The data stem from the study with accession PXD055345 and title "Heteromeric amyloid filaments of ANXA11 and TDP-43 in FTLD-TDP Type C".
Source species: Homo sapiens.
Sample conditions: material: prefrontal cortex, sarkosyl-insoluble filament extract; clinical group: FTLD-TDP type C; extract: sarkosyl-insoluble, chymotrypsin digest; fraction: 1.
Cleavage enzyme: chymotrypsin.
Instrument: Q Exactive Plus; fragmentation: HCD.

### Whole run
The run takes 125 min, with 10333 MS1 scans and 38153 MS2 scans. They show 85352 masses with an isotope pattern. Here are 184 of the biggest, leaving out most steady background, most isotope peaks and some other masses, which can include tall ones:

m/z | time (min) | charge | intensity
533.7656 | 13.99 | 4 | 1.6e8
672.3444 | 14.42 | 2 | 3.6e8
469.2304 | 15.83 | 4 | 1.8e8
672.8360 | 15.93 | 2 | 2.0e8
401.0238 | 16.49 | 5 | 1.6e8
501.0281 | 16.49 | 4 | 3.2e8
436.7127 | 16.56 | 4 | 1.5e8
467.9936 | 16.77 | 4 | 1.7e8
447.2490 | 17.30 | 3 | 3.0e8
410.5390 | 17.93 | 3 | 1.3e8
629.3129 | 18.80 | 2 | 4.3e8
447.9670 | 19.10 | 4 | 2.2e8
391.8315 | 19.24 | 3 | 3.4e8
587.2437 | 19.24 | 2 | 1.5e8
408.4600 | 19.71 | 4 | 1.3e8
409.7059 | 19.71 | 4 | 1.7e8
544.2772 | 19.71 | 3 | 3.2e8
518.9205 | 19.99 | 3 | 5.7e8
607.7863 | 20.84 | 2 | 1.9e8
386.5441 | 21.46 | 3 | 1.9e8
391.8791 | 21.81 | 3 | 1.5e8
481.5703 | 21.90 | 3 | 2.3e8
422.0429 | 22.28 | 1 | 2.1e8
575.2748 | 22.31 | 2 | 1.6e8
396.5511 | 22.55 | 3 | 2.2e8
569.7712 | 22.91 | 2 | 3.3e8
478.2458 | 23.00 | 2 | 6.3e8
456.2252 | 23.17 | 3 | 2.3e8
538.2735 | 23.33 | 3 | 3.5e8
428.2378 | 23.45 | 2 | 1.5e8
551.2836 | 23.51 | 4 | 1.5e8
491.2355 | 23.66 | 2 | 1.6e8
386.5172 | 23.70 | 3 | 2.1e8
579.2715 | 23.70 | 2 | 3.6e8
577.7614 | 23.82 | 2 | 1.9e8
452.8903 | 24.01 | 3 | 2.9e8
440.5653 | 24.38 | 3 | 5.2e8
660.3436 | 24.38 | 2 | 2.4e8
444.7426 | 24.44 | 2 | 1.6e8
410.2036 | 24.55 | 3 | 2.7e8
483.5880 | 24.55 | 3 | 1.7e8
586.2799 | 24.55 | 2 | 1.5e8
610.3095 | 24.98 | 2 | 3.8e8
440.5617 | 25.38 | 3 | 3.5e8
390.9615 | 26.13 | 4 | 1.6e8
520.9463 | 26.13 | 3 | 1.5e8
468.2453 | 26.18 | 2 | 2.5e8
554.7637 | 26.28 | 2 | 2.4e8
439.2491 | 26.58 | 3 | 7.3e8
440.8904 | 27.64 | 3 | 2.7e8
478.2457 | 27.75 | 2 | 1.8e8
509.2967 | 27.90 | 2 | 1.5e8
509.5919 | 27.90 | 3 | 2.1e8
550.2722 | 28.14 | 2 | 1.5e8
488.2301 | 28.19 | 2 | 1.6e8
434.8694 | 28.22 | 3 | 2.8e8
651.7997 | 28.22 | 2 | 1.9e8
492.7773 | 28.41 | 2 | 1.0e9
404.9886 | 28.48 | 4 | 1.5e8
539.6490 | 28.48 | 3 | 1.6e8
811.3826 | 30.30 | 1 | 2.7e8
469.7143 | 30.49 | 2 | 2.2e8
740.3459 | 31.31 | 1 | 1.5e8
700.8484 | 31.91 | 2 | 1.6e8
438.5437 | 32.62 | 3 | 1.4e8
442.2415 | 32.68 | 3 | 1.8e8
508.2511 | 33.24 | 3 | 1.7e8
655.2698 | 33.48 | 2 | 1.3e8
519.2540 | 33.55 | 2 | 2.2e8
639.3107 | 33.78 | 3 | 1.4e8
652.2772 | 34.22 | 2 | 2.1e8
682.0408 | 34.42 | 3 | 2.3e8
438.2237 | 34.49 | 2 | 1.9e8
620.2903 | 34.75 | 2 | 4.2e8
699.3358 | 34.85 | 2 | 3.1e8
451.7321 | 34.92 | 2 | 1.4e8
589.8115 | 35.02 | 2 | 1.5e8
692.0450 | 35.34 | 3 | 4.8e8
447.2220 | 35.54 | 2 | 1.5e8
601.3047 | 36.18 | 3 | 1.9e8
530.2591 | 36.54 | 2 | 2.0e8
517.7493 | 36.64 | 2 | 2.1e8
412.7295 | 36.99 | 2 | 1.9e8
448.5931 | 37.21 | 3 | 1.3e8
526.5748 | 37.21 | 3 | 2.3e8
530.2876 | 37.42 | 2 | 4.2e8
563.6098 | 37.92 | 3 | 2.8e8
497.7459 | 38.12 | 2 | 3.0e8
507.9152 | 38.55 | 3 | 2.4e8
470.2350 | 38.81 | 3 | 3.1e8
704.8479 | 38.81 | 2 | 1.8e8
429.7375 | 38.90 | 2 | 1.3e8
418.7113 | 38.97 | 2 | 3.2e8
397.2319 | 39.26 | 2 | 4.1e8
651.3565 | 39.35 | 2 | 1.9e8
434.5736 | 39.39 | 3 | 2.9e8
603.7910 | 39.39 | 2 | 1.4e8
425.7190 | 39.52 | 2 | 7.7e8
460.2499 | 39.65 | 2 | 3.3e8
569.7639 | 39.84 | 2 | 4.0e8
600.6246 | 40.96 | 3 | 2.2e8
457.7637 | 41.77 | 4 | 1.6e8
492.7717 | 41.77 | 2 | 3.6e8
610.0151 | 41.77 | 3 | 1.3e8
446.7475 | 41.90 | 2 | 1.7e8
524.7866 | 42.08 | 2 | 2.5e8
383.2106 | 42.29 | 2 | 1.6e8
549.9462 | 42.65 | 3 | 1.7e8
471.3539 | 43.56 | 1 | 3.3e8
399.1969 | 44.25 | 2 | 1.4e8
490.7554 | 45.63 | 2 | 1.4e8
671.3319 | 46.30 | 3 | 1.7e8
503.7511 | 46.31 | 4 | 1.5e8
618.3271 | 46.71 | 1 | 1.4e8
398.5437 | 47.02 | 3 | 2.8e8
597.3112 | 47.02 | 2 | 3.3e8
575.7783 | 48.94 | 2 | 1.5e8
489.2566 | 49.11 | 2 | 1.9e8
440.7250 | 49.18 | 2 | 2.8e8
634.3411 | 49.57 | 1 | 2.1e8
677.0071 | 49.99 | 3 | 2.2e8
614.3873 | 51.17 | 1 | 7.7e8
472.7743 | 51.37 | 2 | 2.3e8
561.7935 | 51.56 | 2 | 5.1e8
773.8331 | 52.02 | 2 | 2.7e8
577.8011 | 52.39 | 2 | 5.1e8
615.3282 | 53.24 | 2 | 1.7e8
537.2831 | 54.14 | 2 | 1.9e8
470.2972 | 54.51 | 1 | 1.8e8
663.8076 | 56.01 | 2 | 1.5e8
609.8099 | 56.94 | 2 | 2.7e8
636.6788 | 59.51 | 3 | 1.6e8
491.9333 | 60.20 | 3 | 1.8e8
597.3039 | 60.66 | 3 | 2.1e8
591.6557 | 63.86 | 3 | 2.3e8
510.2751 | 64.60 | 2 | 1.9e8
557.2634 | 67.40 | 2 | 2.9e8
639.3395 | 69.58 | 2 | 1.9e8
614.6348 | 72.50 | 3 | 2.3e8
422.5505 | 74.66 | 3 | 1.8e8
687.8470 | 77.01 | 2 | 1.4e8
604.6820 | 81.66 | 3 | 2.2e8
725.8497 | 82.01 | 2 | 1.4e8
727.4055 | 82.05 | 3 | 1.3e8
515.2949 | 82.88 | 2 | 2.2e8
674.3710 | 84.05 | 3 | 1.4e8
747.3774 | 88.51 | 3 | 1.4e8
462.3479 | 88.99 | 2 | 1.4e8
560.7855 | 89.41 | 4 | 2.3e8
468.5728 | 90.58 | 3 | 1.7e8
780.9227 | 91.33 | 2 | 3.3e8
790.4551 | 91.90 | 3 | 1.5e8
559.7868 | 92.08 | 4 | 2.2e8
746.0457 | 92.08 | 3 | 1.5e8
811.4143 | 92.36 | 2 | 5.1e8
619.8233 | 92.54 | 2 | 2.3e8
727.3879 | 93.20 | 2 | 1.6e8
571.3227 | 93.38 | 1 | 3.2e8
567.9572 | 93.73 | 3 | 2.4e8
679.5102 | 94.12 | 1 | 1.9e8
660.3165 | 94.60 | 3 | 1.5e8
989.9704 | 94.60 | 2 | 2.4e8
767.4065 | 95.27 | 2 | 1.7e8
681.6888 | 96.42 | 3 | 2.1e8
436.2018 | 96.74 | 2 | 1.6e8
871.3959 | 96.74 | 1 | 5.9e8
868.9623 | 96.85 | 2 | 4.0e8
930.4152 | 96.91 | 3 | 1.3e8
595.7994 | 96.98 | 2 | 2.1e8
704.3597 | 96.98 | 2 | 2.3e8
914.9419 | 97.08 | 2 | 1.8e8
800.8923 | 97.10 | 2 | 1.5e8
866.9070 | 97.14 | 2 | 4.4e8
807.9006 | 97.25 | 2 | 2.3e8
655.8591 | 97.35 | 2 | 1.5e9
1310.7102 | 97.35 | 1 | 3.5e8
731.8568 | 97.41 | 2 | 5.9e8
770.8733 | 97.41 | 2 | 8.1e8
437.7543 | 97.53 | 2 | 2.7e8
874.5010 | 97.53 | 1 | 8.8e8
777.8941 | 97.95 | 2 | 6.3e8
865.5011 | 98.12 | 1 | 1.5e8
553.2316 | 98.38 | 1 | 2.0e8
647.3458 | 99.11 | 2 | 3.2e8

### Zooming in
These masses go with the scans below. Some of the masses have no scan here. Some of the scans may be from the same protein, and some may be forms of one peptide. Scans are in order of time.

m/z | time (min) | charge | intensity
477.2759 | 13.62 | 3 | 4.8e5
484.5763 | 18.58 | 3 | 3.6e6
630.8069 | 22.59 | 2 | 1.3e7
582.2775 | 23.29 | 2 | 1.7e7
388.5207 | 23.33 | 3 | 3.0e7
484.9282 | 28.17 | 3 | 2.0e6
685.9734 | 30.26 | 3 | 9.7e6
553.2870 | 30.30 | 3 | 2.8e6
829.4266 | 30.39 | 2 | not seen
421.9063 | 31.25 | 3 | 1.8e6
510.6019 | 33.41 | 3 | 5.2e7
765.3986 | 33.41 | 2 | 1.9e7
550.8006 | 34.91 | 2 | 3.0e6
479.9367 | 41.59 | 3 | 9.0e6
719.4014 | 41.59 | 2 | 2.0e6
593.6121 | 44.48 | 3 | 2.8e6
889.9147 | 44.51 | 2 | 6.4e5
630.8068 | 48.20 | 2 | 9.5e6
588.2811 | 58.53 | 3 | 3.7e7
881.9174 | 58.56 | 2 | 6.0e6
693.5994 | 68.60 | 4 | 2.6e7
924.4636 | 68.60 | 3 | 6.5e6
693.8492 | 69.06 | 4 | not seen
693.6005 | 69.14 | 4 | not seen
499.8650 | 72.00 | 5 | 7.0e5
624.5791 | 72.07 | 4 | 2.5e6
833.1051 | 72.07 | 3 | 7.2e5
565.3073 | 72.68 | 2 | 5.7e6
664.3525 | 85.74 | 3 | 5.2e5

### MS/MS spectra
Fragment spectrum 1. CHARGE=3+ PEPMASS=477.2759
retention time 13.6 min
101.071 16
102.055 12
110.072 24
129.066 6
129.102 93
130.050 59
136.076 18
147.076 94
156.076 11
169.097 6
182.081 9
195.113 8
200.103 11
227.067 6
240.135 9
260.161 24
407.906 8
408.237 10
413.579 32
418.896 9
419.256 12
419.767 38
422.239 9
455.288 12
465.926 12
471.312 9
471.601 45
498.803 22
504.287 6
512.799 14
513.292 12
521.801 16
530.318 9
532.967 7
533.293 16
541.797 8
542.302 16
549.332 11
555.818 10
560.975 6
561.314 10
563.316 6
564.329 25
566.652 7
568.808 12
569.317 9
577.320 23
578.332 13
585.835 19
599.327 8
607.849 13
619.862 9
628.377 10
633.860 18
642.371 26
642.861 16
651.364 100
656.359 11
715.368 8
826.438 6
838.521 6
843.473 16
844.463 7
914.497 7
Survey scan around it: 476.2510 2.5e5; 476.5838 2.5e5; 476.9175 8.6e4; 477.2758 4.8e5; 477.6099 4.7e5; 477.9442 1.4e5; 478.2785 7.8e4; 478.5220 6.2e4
Fragment annotation:
147.08 y1 +Q
260.16 y2 +L
844.46 y7
607.85 y10^2 +IRT
651.36 y11^2 +S
843.47 b7
422.24 b7^2
521.80 b9^2 +KA
585.84 b10^2 +Q
642.37 b11^2 +L
129.07 y1-18
130.05 y1-17
542.30 y9-18^2
599.33 y10-17^2
826.44 b7-17
512.80 b9-18^2
513.29 b9-17^2
577.32 b10-17^2
633.86 b11-17^2
471.60 precursor-17^3
200.10 internal AQ
101.07 imm(Q)
102.06 imm(E)
Peptide: KSIRTQEKAQLQ, confident

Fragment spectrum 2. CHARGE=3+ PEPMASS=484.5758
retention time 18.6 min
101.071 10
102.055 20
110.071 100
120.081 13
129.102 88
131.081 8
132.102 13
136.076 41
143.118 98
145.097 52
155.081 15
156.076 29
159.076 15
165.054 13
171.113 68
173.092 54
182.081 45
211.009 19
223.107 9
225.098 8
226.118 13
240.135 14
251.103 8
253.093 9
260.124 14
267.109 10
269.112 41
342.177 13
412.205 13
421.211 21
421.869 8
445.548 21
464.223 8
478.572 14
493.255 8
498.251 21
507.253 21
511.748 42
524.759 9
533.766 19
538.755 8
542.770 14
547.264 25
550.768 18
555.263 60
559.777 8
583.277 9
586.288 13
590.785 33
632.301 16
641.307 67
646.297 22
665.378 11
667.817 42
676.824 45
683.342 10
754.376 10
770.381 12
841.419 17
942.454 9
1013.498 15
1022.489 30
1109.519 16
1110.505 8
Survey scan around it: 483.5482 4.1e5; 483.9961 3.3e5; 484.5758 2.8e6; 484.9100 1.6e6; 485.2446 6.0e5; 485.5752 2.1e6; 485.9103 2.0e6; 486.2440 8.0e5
Fragment annotation:
182.08 y1 +Y
269.11 y2 +S
583.28 y5 +DKA
1022.49 y9
511.75 y9^2
1109.52 y10 +S
555.26 y10^2
590.79 y11^2 +A
641.31 y12^2 +T
676.82 y13^2 +A
171.11 b2 +VA
251.10 y2-18
632.30 y12-18^2
667.82 y13-18^2
143.12 a2
478.57 precursor-18^3
131.08 internal AS-28
145.10 internal AT-28
155.08 internal AT-18
159.08 internal AS
173.09 internal AT
260.12 internal TAS
683.34 internal PARDDK
136.08 imm(Y)
Peptide: VATASPARDDKASY, confident

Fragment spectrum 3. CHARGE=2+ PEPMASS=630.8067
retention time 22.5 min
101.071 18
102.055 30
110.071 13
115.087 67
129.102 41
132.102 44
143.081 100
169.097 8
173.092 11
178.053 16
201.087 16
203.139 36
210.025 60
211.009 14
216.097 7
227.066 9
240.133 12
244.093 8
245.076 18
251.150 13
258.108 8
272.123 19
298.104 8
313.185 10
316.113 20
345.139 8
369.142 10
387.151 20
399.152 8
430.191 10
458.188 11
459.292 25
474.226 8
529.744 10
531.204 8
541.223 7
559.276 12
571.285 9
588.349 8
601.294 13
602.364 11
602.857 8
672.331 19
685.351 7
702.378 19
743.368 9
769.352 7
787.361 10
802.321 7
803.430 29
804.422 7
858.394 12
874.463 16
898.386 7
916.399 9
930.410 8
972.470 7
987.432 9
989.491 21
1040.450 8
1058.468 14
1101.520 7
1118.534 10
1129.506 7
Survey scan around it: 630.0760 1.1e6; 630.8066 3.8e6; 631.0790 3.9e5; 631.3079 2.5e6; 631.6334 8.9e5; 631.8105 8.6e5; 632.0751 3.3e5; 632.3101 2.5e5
Fragment annotation:
132.10 y1 +L
203.14 y2 +A
459.29 y4 +KQ
702.38 y6 +NE
803.43 y7 +T
874.46 y8 +A
989.49 y9 +D
1118.53 y10 +E
143.08 b2 +AA
272.12 b3 +E
387.15 b4 +D
458.19 b5 +A
802.32 b8 +TNE
930.41 b9 +K
1058.47 b10 +Q
529.74 b10^2
1129.51 b11 +A
313.19 y3-18
685.35 y6-17
972.47 y9-17
369.14 b4-18
541.22 b6-18
115.09 a2
430.19 a5
1101.52 a11
173.09 internal AT
201.09 internal AE
216.10 internal TN
227.07 internal ED-18
244.09 internal NE
245.08 internal ED
298.10 internal AED-18
316.11 internal AED
345.14 internal TNE
101.07 imm(Q)
102.06 imm(E)
Peptide: AAEDATNEKQAL, confident

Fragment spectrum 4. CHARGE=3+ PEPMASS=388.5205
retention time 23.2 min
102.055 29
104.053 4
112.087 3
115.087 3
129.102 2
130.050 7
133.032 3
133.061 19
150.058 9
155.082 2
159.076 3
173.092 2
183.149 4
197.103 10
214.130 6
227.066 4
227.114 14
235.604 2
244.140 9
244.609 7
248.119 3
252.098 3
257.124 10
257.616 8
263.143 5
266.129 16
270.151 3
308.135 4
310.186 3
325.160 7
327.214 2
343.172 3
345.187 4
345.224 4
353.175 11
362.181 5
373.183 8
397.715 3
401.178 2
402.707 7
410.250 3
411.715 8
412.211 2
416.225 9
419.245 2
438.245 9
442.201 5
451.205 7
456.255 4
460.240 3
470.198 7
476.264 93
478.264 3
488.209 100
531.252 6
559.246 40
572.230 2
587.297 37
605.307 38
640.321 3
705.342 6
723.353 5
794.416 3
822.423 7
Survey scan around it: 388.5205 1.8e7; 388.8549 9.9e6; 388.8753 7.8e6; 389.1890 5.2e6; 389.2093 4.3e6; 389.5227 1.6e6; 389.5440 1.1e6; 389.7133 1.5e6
Fragment annotation:
150.06 y1 +M
263.14 y2 +L
419.25 y3 +R
476.26 y4 +G
605.31 y5 +E
244.14 b2 +SR
373.18 b3 +E
488.21 b4 +D
244.61 b4^2
559.25 b5 +A
451.21 b8^2 +EGR
587.30 y5-18
227.11 b2-17
470.20 b4-18
235.60 b4-18^2
442.20 b8-18^2
345.19 a3
531.25 a5
214.13 internal GR
325.16 internal EGR-18
327.21 internal GRL
343.17 internal EGR
401.18 internal RED
456.26 internal EGRL
102.06 imm(E)
104.05 imm(M)
112.09 imm(R-17)
Peptide: SREDAEGRLM, confident

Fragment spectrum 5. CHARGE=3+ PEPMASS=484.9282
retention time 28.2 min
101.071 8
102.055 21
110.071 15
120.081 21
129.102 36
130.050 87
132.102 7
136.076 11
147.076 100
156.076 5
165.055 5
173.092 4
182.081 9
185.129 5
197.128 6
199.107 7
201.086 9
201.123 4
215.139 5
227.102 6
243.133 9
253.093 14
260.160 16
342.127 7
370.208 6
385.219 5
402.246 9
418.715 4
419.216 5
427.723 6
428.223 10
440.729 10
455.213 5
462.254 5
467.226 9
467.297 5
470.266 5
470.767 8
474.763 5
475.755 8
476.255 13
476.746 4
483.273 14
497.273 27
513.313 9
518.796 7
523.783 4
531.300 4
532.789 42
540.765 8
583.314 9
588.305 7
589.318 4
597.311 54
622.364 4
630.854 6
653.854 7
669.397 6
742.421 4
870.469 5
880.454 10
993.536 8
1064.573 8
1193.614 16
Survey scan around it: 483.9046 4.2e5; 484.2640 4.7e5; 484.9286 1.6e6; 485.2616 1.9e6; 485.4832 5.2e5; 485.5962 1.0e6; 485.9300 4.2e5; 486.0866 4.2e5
Fragment annotation:
147.08 y1 +Q
260.16 y2 +L
129.10 b2^2 +KK
622.36 b5 +VHE
880.45 b7 +EE
440.73 b7^2
993.54 b8 +I
497.27 b8^2
1064.57 b9 +A
532.79 b9^2
1193.61 b10 +E
597.31 b10^2
653.85 b11^2 +L
130.05 y1-17
243.13 y2-17
523.78 b9-18^2
588.31 b10-18^2
173.09 internal AE-28
185.13 internal IA
201.09 internal AE
101.07 imm(Q)
102.06 imm(E)
110.07 imm(H)
Peptide: KKVHEEEIAELQ, confident

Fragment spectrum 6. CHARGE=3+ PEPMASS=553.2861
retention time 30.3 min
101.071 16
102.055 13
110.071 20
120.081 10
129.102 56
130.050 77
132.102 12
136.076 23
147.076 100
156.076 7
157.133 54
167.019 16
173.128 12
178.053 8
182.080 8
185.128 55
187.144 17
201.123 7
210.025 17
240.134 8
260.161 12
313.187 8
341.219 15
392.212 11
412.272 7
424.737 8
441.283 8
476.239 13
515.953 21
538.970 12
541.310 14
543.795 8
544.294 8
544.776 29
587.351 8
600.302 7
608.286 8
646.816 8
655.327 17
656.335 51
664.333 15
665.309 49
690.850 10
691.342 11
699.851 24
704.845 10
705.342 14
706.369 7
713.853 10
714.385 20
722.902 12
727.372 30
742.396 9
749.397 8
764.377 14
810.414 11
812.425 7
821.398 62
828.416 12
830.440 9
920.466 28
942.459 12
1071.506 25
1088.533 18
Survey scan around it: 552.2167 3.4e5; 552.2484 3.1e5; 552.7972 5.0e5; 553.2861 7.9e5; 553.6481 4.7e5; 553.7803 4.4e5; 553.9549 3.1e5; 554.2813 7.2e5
Fragment annotation:
147.08 y1 +Q
260.16 y2 +L
587.35 y5 +KQA
830.44 y7 +NE
412.27 b4
541.31 b5 +E
656.34 b6 +D
727.37 b7 +A
828.42 b8 +T
942.46 b9 +N
1071.51 b10 +E
600.30 b11^2 +K
664.33 b12^2 +Q
699.85 b13^2 +A
130.05 y1-17
313.19 y3-18
812.43 y7-18
810.41 b8-18
655.33 b12-18^2
690.85 b13-18^2
691.34 b13-17^2
441.28 internal KQAL
101.07 imm(Q)
102.06 imm(E)
Peptide: RLAAEDATNEKQALQ, confident

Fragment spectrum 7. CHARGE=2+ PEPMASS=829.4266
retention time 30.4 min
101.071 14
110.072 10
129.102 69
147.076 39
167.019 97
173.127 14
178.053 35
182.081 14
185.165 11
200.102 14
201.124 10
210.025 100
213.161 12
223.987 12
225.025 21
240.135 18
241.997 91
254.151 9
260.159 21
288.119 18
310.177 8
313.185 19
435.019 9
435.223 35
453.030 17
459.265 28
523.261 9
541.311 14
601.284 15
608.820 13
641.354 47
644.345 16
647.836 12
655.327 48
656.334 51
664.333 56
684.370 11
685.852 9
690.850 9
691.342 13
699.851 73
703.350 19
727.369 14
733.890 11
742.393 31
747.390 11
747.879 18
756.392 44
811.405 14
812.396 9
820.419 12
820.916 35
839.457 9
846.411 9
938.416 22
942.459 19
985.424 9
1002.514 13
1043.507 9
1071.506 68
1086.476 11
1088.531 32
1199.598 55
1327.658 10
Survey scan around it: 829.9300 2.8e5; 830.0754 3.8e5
Same neutral mass as scan 6, at another charge and at about the same time. Recurring here: scan 6's b6, b7, b9, b10, b12^2, b13^2, y1 and y2.
Fragment annotation:
147.08 y1 +Q
260.16 y2 +L
1002.51 y9
541.31 b5
656.33 b6 +D
727.37 b7 +A
942.46 b9 +TN
1071.51 b10 +E
1199.60 b11 +K
1327.66 b12 +Q
664.33 b12^2
699.85 b13^2 +A
756.39 b14^2 +L
313.19 y3-18
655.33 b12-18^2
690.85 b13-18^2
691.34 b13-17^2
747.39 b14-18^2
747.88 b14-17^2
1043.51 a10
820.42 precursor-18^2
820.92 precursor-17^2
200.10 internal QA
288.12 internal DAT
101.07 imm(Q)
Peptide: RLAAEDATNEKQALQ, confident

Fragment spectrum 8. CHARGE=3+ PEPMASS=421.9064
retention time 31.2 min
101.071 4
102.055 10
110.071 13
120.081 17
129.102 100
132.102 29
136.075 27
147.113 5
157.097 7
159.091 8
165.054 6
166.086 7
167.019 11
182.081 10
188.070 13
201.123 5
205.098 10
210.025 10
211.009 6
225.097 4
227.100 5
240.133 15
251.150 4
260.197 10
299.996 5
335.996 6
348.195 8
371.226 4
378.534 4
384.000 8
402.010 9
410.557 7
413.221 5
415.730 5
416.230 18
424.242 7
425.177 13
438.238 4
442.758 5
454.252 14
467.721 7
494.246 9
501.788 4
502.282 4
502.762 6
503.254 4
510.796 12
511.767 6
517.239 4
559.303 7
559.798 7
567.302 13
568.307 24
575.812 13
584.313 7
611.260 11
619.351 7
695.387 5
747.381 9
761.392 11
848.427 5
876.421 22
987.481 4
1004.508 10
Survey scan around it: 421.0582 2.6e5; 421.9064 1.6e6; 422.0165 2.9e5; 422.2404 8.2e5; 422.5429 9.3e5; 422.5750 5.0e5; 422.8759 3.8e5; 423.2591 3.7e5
Fragment annotation:
132.10 y1 +L
260.20 y2 +K
454.25 y7^2
510.80 y8^2 +I
568.31 y9^2 +D
438.24 b7^2
1004.51 b8 +E
502.76 b8^2
371.23 y3-18
501.79 y8-18^2
502.28 y8-17^2
559.30 y9-18^2
559.80 y9-17^2
227.10 b2-17
695.39 b6-17
348.20 b6-17^2
987.48 b8-17
494.25 b8-17^2
416.23 precursor-17^3
101.07 imm(Q)
102.06 imm(E)
136.08 imm(Y)
Peptide: KDIRAQYEKL, confident

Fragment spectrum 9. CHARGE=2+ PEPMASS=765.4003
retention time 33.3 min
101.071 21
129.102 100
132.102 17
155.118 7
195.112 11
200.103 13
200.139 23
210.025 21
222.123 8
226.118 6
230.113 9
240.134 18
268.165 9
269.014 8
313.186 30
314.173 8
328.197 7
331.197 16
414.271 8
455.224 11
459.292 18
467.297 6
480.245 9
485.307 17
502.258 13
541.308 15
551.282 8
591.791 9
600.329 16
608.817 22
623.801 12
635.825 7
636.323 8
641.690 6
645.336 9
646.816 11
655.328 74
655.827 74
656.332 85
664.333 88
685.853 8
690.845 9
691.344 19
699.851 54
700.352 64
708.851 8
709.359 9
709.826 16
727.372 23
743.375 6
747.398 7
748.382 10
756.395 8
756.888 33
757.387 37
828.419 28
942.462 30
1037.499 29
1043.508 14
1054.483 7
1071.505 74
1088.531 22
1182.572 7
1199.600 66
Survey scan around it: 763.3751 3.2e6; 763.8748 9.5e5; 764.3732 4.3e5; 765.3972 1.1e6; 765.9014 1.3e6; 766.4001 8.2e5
Against scan 6, this peptide measures about 128.05 Da lighter. Shared peaks include that scan's b5, b6, b7, b8, b9, b10, b12^2 and b13^2. Moved by the same mass: scan 6's y5 to 459.29 (y4 here).
Fragment annotation:
132.10 y1 +L
331.20 y3 +QA
459.29 y4 +K
541.31 b5
656.33 b6 +D
727.37 b7 +A
828.42 b8 +T
942.46 b9 +N
1071.51 b10 +E
1199.60 b11 +K
664.33 b12^2 +Q
699.85 b13^2 +A
313.19 y3-18
314.17 y3-17
709.36 b7-18
1054.48 b10-17
1182.57 b11-17
591.79 b11-17^2
655.33 b12-18^2
690.85 b13-18^2
691.34 b13-17^2
1043.51 a10
756.40 precursor-18^2
756.89 precursor-17^2
200.10 internal QA
328.20 internal KQA
101.07 imm(Q)
655.83 b12-18^2 isotope
700.35 b13^2 isotope
757.39 precursor-17^2 isotope
Peptide: RLAAEDATNEKQAL, confident

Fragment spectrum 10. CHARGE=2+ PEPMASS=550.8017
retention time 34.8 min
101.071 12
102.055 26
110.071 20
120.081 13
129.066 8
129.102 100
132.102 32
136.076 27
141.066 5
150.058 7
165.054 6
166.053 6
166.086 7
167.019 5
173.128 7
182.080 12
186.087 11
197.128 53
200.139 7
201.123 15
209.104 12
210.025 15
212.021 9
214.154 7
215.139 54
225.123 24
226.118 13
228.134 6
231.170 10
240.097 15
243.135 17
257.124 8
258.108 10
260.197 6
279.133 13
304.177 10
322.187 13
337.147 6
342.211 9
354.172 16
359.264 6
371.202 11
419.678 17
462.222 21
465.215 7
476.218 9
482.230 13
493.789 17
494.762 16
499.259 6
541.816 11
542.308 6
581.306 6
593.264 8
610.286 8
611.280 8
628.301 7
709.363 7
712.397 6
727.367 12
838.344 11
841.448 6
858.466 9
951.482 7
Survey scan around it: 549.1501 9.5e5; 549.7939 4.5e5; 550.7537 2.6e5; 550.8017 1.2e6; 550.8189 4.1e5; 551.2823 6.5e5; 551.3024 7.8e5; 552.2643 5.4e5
Fragment annotation:
132.10 y1 +L
231.17 y2 +V
359.26 y3 +K
858.47 y7
243.14 b2 +EL
628.30 b5 +EQQ
712.40 y6-17
841.45 y7-17
225.12 b2-18
354.17 b3-18
482.23 b4-18
610.29 b5-18
951.48 b8-18
102.06 a1
215.14 a2
342.21 internal NKV
371.20 internal QNK
499.26 internal QQNK
101.07 imm(Q)
Peptide: ELEQQNKVL, confident

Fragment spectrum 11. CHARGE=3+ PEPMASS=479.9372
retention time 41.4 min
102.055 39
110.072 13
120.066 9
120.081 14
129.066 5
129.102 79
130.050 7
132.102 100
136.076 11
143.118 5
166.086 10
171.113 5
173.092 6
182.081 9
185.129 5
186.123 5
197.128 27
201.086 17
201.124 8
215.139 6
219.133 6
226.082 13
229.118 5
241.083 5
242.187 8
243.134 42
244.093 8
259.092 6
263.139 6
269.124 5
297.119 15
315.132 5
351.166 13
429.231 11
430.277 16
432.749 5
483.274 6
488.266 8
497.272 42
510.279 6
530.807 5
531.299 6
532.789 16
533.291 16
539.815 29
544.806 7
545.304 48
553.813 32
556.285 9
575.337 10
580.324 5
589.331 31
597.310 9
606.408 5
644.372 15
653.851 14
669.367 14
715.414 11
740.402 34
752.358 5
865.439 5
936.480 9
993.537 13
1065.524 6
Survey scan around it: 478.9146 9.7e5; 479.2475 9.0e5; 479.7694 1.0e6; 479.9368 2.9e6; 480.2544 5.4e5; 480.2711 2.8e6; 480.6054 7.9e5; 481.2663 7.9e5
Fragment annotation:
132.10 y1 +L
242.19 b2 +LK
606.41 b5 +KVH
432.75 b7^2 +EE
993.54 b8 +E
497.27 b8^2
553.81 b9^2 +I
589.33 b10^2 +A
653.85 b11^2 +E
243.13 y2-18
488.27 b8-18^2
544.81 b9-18^2
545.30 b9-17^2
580.32 b10-18^2
102.06 imm(E)
110.07 imm(H)
Peptide: LKKVHEEEIAEL, confident

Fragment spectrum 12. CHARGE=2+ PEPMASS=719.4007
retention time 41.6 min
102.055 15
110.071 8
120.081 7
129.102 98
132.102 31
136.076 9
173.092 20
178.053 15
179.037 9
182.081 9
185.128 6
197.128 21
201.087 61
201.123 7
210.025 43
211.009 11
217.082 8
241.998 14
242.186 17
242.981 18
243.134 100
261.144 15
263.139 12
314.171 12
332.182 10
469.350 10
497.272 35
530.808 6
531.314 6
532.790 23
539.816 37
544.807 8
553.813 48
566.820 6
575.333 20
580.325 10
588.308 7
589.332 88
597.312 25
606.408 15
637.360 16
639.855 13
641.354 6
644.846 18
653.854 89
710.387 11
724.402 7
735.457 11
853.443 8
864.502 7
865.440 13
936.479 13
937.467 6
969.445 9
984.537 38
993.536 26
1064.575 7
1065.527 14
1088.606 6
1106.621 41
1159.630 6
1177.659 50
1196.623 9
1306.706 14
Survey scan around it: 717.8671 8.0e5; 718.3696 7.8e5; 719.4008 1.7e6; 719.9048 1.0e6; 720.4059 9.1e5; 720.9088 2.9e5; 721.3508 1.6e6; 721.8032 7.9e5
The same neutral mass as scan 11, in a different charge state and at about the same time. Shared peaks include scan 11's b2, b5, b8, b8^2, b9^2, b10^2, b11^2 and y1.
Fragment annotation:
132.10 y1 +L
261.14 y2 +E
332.18 y3 +A
969.45 y8
1196.62 y10 +KV
242.19 b2 +LK
469.35 b4 +KV
606.41 b5 +H
735.46 b6 +E
864.50 b7 +E
993.54 b8 +E
497.27 b8^2
1106.62 b9 +I
553.81 b9^2
1177.66 b10 +A
589.33 b10^2
1306.71 b11 +E
653.85 b11^2
243.13 y2-18
314.17 y3-18
1088.61 b9-18
544.81 b9-18^2
580.33 b10-18^2
644.85 b11-18^2
173.09 internal AE-28
185.13 internal IA
201.09 internal AE
102.06 imm(E)
110.07 imm(H)
Peptide: LKKVHEEEIAEL, confident

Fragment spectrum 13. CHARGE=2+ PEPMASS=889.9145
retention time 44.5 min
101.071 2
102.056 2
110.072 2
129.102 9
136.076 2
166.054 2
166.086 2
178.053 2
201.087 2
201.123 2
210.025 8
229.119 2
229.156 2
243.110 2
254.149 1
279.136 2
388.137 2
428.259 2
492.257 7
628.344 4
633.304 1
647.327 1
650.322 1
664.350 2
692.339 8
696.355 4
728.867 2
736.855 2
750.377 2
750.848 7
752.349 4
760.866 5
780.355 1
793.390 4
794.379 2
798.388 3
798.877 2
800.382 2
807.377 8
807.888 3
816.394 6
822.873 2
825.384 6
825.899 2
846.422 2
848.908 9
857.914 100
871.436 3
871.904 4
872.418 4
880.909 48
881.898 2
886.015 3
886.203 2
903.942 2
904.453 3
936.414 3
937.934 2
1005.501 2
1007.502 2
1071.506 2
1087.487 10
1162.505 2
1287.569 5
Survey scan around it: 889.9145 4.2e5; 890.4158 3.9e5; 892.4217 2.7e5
Fragment annotation:
166.05 y1 +M(+15.99)
279.14 y2 +L
492.26 y4 +GR
692.34 y6 +AE
807.38 y7 +D
936.41 y8 +E
696.36 y12^2
760.87 y13^2 +E
825.38 y14^2 +E
388.14 b3 +EEE
1087.49 b9
1287.57 b11 +AE
750.85 b13^2 +GR
428.26 y4-64
628.34 y6-64
1162.51 y10-17
664.35 y12-64^2
752.35 y13-17^2
793.39 y14-64^2
816.39 y14-18^2
798.39 b14-18^2
798.88 b14-17^2
102.06 a1
857.91 precursor-64^2
880.91 precursor-18^2
Peptide: EEEVLSREDAEGRLM(+15.99), confident

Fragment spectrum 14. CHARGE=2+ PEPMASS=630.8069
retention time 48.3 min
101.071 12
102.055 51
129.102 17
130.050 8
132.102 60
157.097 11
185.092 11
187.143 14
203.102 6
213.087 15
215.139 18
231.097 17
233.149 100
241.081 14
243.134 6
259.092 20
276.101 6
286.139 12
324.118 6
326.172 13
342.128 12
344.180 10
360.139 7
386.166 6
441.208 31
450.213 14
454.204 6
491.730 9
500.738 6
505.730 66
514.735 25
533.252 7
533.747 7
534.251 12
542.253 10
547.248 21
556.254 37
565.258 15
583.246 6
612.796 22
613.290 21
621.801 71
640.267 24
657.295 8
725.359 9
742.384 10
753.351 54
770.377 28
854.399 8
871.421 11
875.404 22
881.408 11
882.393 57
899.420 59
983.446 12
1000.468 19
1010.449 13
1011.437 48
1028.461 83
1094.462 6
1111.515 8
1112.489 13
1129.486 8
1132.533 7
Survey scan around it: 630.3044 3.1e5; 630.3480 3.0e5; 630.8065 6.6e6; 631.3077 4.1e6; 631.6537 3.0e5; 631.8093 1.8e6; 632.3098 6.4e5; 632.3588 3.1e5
Fragment annotation:
132.10 y1 +L
233.15 y2 +T
657.30 b6
770.38 b7 +L
899.42 b8 +E
450.21 b8^2
1028.46 b9 +E
514.74 b9^2
565.26 b10^2 +T
215.14 y2-18
344.18 y3-18
454.20 b4-17
583.25 b5-17
640.27 b6-17
753.35 b7-17
881.41 b8-18
882.39 b8-17
441.21 b8-18^2
1010.45 b9-18
1011.44 b9-17
505.73 b9-18^2
1112.49 b10-17
556.25 b10-18^2
101.07 a1
742.38 a7
871.42 a8
1000.47 a9
621.80 precursor-18^2
203.10 internal ET-28
213.09 internal ET-18
231.10 internal ET
241.08 internal EE-18
243.13 internal LE
259.09 internal EE
342.13 internal EET-18
360.14 internal EET
102.06 imm(E)
Peptide: QGEREGLEETL, confident

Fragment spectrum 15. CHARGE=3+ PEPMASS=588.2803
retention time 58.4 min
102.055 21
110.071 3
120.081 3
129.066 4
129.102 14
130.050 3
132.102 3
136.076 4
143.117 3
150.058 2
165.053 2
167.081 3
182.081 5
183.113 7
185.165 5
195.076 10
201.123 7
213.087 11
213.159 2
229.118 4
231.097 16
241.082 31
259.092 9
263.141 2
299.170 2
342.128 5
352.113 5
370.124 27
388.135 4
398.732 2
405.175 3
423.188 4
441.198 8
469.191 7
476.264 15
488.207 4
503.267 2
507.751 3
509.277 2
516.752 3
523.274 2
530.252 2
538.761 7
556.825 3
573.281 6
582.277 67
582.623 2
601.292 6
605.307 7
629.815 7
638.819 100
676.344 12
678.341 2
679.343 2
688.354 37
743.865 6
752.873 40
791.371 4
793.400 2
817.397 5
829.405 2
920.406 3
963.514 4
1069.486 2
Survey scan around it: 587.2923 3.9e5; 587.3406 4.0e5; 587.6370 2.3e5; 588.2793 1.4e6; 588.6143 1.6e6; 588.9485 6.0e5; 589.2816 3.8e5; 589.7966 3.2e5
Relative to scan 13, this peptide measures about 16.00 Da lighter. The peaks in common include that scan's b3. Shifted by that mass: that scan's y1 to 150.06, y2 to 263.14, y4 to 476.26, y6 to 676.34, y7 to 791.37.
Fragment annotation:
150.06 y1 +M
263.14 y2 +L
476.26 y4 +GR
605.31 y5 +E
676.34 y6 +A
791.37 y7 +D
920.41 y8 +E
538.76 y9^2 +R
582.28 y10^2 +S
638.82 y11^2 +L
688.35 y12^2 +V
752.87 y13^2 +E
817.40 y14^2 +E
259.09 b2 +EE
388.14 b3 +E
530.25 y9-17^2
629.82 y11-18^2
679.34 y12-18^2
743.87 y13-18^2
241.08 b2-18
370.12 b3-18
469.19 b4-18
1069.49 b9-18
102.06 a1
231.10 a2
183.11 internal LS-18
185.17 internal VL-28
201.12 internal LS
213.16 internal VL
229.12 internal EV
488.21 internal SRED
Peptide: EEEVLSREDAEGRLM, confident

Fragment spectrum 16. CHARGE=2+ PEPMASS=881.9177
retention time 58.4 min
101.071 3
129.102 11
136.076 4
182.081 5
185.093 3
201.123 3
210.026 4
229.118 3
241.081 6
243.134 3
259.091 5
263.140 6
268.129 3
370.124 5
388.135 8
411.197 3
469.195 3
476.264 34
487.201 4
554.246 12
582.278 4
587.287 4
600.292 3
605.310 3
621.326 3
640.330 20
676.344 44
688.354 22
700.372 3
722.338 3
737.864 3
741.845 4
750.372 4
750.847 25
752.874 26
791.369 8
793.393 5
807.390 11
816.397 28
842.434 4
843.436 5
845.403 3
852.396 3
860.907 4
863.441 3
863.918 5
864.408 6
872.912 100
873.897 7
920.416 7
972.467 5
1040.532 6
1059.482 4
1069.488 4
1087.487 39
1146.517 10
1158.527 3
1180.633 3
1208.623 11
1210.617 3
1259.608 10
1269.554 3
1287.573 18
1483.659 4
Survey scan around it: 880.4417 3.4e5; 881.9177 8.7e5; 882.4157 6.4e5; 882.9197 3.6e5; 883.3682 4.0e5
The same neutral mass as scan 15, in a different charge state and at about the same time. The peaks in common include scan 15's y4, y5, y6, y7, y8, y10^2, y12^2 and y13^2.
Fragment annotation:
263.14 y2 +LM
476.26 y4 +GR
605.31 y5 +E
676.34 y6 +A
791.37 y7 +D
920.42 y8 +E
582.28 y10^2 +SR
688.35 y12^2 +VL
752.87 y13^2 +E
259.09 b2 +EE
388.14 b3 +E
487.20 b4 +V
600.29 b5 +L
972.47 b8 +SRE
1087.49 b9 +D
1158.53 b10 +A
1287.57 b11 +E
750.85 b13^2 +GR
807.39 b14^2 +L
587.29 y5-18
1059.48 y9-17
1146.52 y10-17
1259.61 y11-17
241.08 b2-18
370.12 b3-18
469.20 b4-18
1069.49 b9-18
1269.55 b11-18
1483.66 b13-17
741.85 b13-18^2
872.91 precursor-18^2
201.12 internal LS
229.12 internal EV
Peptide: EEEVLSREDAEGRLM, confident

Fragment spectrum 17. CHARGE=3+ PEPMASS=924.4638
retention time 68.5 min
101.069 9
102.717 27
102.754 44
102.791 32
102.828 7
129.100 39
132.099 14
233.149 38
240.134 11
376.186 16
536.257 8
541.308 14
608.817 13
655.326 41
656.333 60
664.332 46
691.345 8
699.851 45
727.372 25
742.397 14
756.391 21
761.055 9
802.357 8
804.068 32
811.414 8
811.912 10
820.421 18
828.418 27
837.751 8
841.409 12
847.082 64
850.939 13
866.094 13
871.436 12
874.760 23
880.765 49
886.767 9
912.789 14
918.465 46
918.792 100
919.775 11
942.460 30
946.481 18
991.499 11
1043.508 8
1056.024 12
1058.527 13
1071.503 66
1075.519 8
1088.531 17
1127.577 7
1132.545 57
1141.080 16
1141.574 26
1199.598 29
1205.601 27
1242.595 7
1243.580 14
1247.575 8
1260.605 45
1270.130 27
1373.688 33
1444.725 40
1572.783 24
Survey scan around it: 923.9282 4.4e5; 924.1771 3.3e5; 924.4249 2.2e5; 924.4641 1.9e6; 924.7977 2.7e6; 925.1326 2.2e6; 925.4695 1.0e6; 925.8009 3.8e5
Relative to scan 7, the neutral mass is about 1113.53 Da heavier. Shared peaks include that scan's b6, b7, b9, b10, b11, b12^2, b13^2 and b14^2. Moved by the same mass: that scan's y1 to 1260.61 (y11 here), y2 to 1373.69 (y12 here).
Fragment annotation:
233.15 y2 +TL
946.48 y8
1075.52 y9 +E
1132.55 y10 +G
1260.61 y11 +Q
1373.69 y12 +L
1444.73 y13 +A
1572.78 y14 +Q
850.94 y15^2 +K
1058.53 y19^2
541.31 b5
656.33 b6 +D
727.37 b7 +A
828.42 b8 +T
942.46 b9 +N
1071.50 b10 +E
536.26 b10^2
1199.60 b11 +K
664.33 b12^2 +Q
699.85 b13^2 +A
756.39 b14^2 +L
820.42 b15^2 +Q
991.50 b18^2 +GER
1056.02 b19^2 +E
1141.08 b21^2 +GL
1205.60 b22^2 +E
1270.13 b23^2 +E
1242.60 y11-18
1243.58 y11-17
655.33 b12-18^2
811.41 b15-18^2
811.91 b15-17^2
1043.51 a10
918.47 precursor-18^3
918.79 precursor-17^3
1141.57 b21^2 isotope
Peptide: RLAAEDATNEKQALQGEREGLEETL, confident

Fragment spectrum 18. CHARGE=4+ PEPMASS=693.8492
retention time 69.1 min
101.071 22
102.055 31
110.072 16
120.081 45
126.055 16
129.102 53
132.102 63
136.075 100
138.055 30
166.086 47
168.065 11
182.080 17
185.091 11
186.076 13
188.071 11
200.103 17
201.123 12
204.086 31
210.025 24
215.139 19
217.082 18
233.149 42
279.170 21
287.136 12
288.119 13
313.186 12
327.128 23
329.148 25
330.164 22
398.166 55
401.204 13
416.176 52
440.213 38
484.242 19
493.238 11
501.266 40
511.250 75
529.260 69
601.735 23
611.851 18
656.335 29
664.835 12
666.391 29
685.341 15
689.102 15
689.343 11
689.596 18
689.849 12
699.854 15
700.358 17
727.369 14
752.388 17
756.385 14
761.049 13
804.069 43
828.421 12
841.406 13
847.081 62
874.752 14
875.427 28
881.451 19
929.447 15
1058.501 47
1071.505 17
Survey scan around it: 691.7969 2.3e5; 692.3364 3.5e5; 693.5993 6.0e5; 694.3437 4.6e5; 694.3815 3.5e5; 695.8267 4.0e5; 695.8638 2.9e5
Fragment annotation:
132.10 y1 +L
233.15 y2 +T
656.34 b6
727.37 b7 +A
828.42 b8 +T
1071.51 b10 +NE
699.85 b13^2 +KQA
756.39 b14^2 +L
761.05 b21^3
804.07 b22^3 +E
847.08 b23^3 +E
215.14 y2-18
929.45 y8-17
1058.50 y9-17
529.26 y9-18^2
689.10 precursor-18^4
689.34 precursor-17^4
287.14 internal ATN
288.12 internal DAT
313.19 internal QAL
416.18 internal ATNE
101.07 imm(Q)
102.06 imm(E)
689.60 precursor-17^4 isotope
689.85 precursor-17^4 2nd isotope
700.36 b13^2 isotope
Peptide: RLAAEDATNEKQALQGEREGLEETL with an M+1 precursor, fairly confident

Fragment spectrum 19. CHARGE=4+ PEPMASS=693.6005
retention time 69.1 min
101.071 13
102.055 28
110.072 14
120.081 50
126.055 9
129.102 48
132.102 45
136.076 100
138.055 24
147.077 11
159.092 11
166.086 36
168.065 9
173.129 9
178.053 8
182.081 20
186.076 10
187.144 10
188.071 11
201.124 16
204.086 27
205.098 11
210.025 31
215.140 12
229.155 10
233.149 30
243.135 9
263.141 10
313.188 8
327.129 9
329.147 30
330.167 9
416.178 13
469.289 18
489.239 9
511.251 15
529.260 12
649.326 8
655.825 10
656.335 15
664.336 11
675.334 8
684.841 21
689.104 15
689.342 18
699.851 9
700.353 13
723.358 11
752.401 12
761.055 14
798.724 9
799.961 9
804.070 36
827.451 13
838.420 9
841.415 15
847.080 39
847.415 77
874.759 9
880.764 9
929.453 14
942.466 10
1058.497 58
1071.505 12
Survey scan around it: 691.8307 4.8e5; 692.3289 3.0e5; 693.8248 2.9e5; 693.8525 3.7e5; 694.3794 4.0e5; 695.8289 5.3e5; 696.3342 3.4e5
Same neutral mass as scan 17, at another charge. The peaks in common include that scan's b6, b9, b10, b12^2, b13^2 and y2.
Fragment annotation:
132.10 y1 +L
233.15 y2 +T
656.34 b6
942.47 b9 +ATN
1071.51 b10 +E
664.34 b12^2 +KQ
699.85 b13^2 +A
723.36 b20^3
761.06 b21^3 +L
804.07 b22^3 +E
847.08 b23^3 +E
880.76 b24^3 +T
215.14 y2-18
929.45 y8-17
1058.50 y9-17
529.26 y9-18^2
655.83 b12-17^2
689.34 precursor-17^4
313.19 internal QAL
416.18 internal ATNE
101.07 imm(Q)
102.06 imm(E)
700.35 b13^2 isotope
847.42 b23^3 isotope
Peptide: RLAAEDATNEKQALQGEREGLEETL, fairly confident

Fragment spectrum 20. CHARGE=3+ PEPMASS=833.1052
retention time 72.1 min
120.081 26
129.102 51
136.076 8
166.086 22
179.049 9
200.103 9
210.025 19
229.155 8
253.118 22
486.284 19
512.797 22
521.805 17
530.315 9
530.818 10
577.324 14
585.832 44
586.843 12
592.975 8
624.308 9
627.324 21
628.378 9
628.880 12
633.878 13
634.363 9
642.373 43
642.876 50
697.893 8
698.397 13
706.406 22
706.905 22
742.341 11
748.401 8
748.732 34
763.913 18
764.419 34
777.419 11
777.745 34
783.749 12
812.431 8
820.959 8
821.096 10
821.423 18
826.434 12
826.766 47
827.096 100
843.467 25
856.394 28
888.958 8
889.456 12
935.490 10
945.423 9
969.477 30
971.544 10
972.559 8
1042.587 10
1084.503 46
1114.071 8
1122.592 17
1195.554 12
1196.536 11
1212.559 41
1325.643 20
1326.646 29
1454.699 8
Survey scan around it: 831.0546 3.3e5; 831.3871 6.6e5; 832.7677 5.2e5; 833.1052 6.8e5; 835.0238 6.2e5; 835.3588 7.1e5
Fragment annotation:
166.09 y1 +F
253.12 y2 +S
627.32 y5 +RFA
856.39 y7 +ND
969.48 y8 +L
1084.50 y9 +D
1212.56 y10 +Q
1325.64 y11 +L
843.47 b7
486.28 b8^2 +K
521.81 b9^2 +A
585.83 b10^2 +Q
642.37 b11^2 +L
706.41 b12^2 +Q
763.91 b13^2 +D
512.80 b9-18^2
577.32 b10-17^2
697.89 b12-17^2
826.43 precursor-18^3
826.77 precursor-17^3
200.10 internal AQ
120.08 imm(F)
642.88 b11^2 isotope
698.40 b12-17^2 isotope
706.91 b12^2 isotope
764.42 b13^2 isotope
827.10 precursor-17^3 isotope
1326.65 y11 isotope
Peptide: KSIRTQEKAQLQDLNDRFASF with an M+2 precursor, confident

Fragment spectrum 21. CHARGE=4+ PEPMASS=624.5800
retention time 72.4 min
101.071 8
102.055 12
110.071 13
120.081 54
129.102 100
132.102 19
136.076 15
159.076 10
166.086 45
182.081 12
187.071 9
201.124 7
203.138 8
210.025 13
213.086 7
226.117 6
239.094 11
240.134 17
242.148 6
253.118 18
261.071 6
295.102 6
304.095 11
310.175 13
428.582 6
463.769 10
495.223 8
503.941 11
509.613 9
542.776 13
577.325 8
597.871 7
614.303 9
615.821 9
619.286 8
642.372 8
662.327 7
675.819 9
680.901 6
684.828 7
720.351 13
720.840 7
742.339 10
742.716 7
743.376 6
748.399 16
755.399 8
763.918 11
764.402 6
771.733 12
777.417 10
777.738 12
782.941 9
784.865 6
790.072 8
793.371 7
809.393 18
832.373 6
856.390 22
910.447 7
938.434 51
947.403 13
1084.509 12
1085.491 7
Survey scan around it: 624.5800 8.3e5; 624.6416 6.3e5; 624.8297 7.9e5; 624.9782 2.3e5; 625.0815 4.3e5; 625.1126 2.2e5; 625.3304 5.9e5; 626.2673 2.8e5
Fragment annotation:
166.09 y1 +F
253.12 y2 +S
742.34 y6
856.39 y7 +N
1084.51 y9 +DL
642.37 b11^2
428.58 b11^3
763.92 b13^2 +QD
509.61 b13^3
748.40 b19^3
777.42 b20^3 +S
577.33 b10-17^2
755.40 b13-17^2
101.07 imm(Q)
102.06 imm(E)
120.08 imm(F)
Peptide: KSIRTQEKAQLQDLNDRFASF, fairly confident

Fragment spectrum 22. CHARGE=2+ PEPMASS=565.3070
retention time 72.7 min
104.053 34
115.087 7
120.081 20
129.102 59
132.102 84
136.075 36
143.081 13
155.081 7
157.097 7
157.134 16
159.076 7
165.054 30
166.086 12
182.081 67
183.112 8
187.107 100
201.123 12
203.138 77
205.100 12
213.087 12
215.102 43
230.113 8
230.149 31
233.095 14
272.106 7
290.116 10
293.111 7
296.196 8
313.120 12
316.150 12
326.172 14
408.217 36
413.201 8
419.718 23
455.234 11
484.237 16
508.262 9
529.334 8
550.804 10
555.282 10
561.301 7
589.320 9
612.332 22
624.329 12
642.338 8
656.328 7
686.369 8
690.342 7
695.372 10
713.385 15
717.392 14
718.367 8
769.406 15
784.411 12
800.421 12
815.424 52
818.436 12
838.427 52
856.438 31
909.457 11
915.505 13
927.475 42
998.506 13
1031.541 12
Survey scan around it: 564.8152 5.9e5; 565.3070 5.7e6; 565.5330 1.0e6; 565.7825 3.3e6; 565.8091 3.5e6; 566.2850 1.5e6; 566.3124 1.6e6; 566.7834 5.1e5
Fragment annotation:
132.10 y1 +L
203.14 y2 +A
589.32 y6
686.37 y7 +P
915.51 y9 +TK
215.10 b2 +DV
316.15 b3 +T
656.33 b6 +KPD
769.41 b7 +L
856.44 b8 +S
927.48 b9 +A
998.51 b10 +A
838.43 b8-18
419.72 b8-18^2
909.46 b9-18
455.23 b9-18^2
187.11 a2
115.09 internal AA-28
143.08 internal AA
159.08 internal SA
183.11 internal VT-18
201.12 internal VT
213.09 internal PD
230.11 internal SAA
230.15 internal TK
326.17 internal PDL
413.20 internal PDLS
484.24 internal PDLSA
Peptide: DVTKPDLSAAL, confident

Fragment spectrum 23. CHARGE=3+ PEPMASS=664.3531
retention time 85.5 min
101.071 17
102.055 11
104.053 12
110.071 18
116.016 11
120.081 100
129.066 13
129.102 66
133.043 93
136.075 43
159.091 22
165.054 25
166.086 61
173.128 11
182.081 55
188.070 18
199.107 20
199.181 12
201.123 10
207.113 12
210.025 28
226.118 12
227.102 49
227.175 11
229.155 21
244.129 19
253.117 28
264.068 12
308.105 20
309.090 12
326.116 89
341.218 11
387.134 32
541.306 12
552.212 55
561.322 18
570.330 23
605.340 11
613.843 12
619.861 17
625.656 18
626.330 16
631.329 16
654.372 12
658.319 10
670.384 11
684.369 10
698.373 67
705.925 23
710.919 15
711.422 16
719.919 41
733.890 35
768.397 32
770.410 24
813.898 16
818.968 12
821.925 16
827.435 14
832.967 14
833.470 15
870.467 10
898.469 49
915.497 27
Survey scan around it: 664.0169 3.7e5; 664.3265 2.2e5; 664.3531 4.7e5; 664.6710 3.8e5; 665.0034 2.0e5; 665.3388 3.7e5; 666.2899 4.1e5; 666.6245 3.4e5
Fragment annotation:
166.09 y1 +F
326.12 y2 +C(+57.02)
552.21 y4 +PE
541.31 b5
770.41 b7 +TQ
827.44 b8 +G
898.47 b9 +A
570.33 b11^2 +KI
619.86 b12^2 +V
719.92 b14^2 +SL
832.97 b16^2 +PE
308.11 y2-18
561.32 b11-18^2
654.37 b13-18^2
710.92 b14-18^2
226.12 internal AAT-18
244.13 internal AAT
387.13 internal PEC(+57.02)
101.07 imm(Q)
102.06 imm(E)
120.08 imm(F)
133.04 imm(C(cam))
711.42 b14-18^2 isotope
833.47 b16^2 isotope
Peptide: IREAATQGAKIVSLPEC(+57.02)F with an M+1 precursor, confident

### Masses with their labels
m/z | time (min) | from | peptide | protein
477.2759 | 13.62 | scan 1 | KSIRTQEKAQLQ | NEFL
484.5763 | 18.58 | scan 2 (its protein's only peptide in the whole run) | VATASPARDDKASY | NIT2 (rests on one peptide)
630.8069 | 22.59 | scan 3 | AAEDATNEKQAL | NEFL
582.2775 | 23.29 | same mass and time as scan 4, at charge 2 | SREDAEGRLM | NEFL
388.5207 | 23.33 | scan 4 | SREDAEGRLM | NEFL
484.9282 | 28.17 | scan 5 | KKVHEEEIAELQ | NEFL
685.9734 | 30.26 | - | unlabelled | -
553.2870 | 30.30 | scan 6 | RLAAEDATNEKQALQ | NEFL
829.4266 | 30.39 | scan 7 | RLAAEDATNEKQALQ | NEFL
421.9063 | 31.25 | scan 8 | KDIRAQYEKL | NEFL
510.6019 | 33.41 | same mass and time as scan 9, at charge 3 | RLAAEDATNEKQAL | NEFL
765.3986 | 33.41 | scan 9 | RLAAEDATNEKQAL | NEFL
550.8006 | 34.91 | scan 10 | ELEQQNKVL | NEFL
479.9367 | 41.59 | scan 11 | LKKVHEEEIAEL | NEFL
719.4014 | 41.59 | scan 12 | LKKVHEEEIAEL | NEFL
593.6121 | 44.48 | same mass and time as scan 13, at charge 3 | EEEVLSREDAEGRLM(+15.99) | NEFL
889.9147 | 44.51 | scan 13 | EEEVLSREDAEGRLM(+15.99) | NEFL
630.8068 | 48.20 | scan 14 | QGEREGLEETL | NEFL
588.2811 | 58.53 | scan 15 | EEEVLSREDAEGRLM | NEFL
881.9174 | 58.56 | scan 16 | EEEVLSREDAEGRLM | NEFL
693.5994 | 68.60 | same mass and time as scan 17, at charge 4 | RLAAEDATNEKQALQGEREGLEETL | NEFL
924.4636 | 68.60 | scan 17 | RLAAEDATNEKQALQGEREGLEETL | NEFL
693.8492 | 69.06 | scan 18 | RLAAEDATNEKQALQGEREGLEETL with an M+1 precursor | NEFL
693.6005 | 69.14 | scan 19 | RLAAEDATNEKQALQGEREGLEETL | NEFL
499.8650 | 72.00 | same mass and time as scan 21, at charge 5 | KSIRTQEKAQLQDLNDRFASF | NEFL
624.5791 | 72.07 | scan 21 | KSIRTQEKAQLQDLNDRFASF | NEFL
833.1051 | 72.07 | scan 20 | KSIRTQEKAQLQDLNDRFASF with an M+2 precursor | NEFL
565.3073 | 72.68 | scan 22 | DVTKPDLSAAL | NEFL
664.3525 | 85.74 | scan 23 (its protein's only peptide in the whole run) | IREAATQGAKIVSLPEC(+57.02)F with an M+1 precursor | NIT2 (rests on one peptide)

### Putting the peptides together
- Scans 1, 3, 4, 5, 6, 7, 8, 9, 10, 11, 12, 13, 14, 15, 16, 17, 18, 19, 20, 21 and 22: 14 peptides of Neurofilament light polypeptide (NEFL, P07196). These scans cover residues 84-104, 110-118, 147-171, 179-193, 223-235 and 248-268 of its 543 residues.
- Scans 2 and 23: 2 peptides of Omega-amidase NIT2 (NIT2, Q9NQR4). These scans cover residues 28-45 and 203-216 of its 276 residues.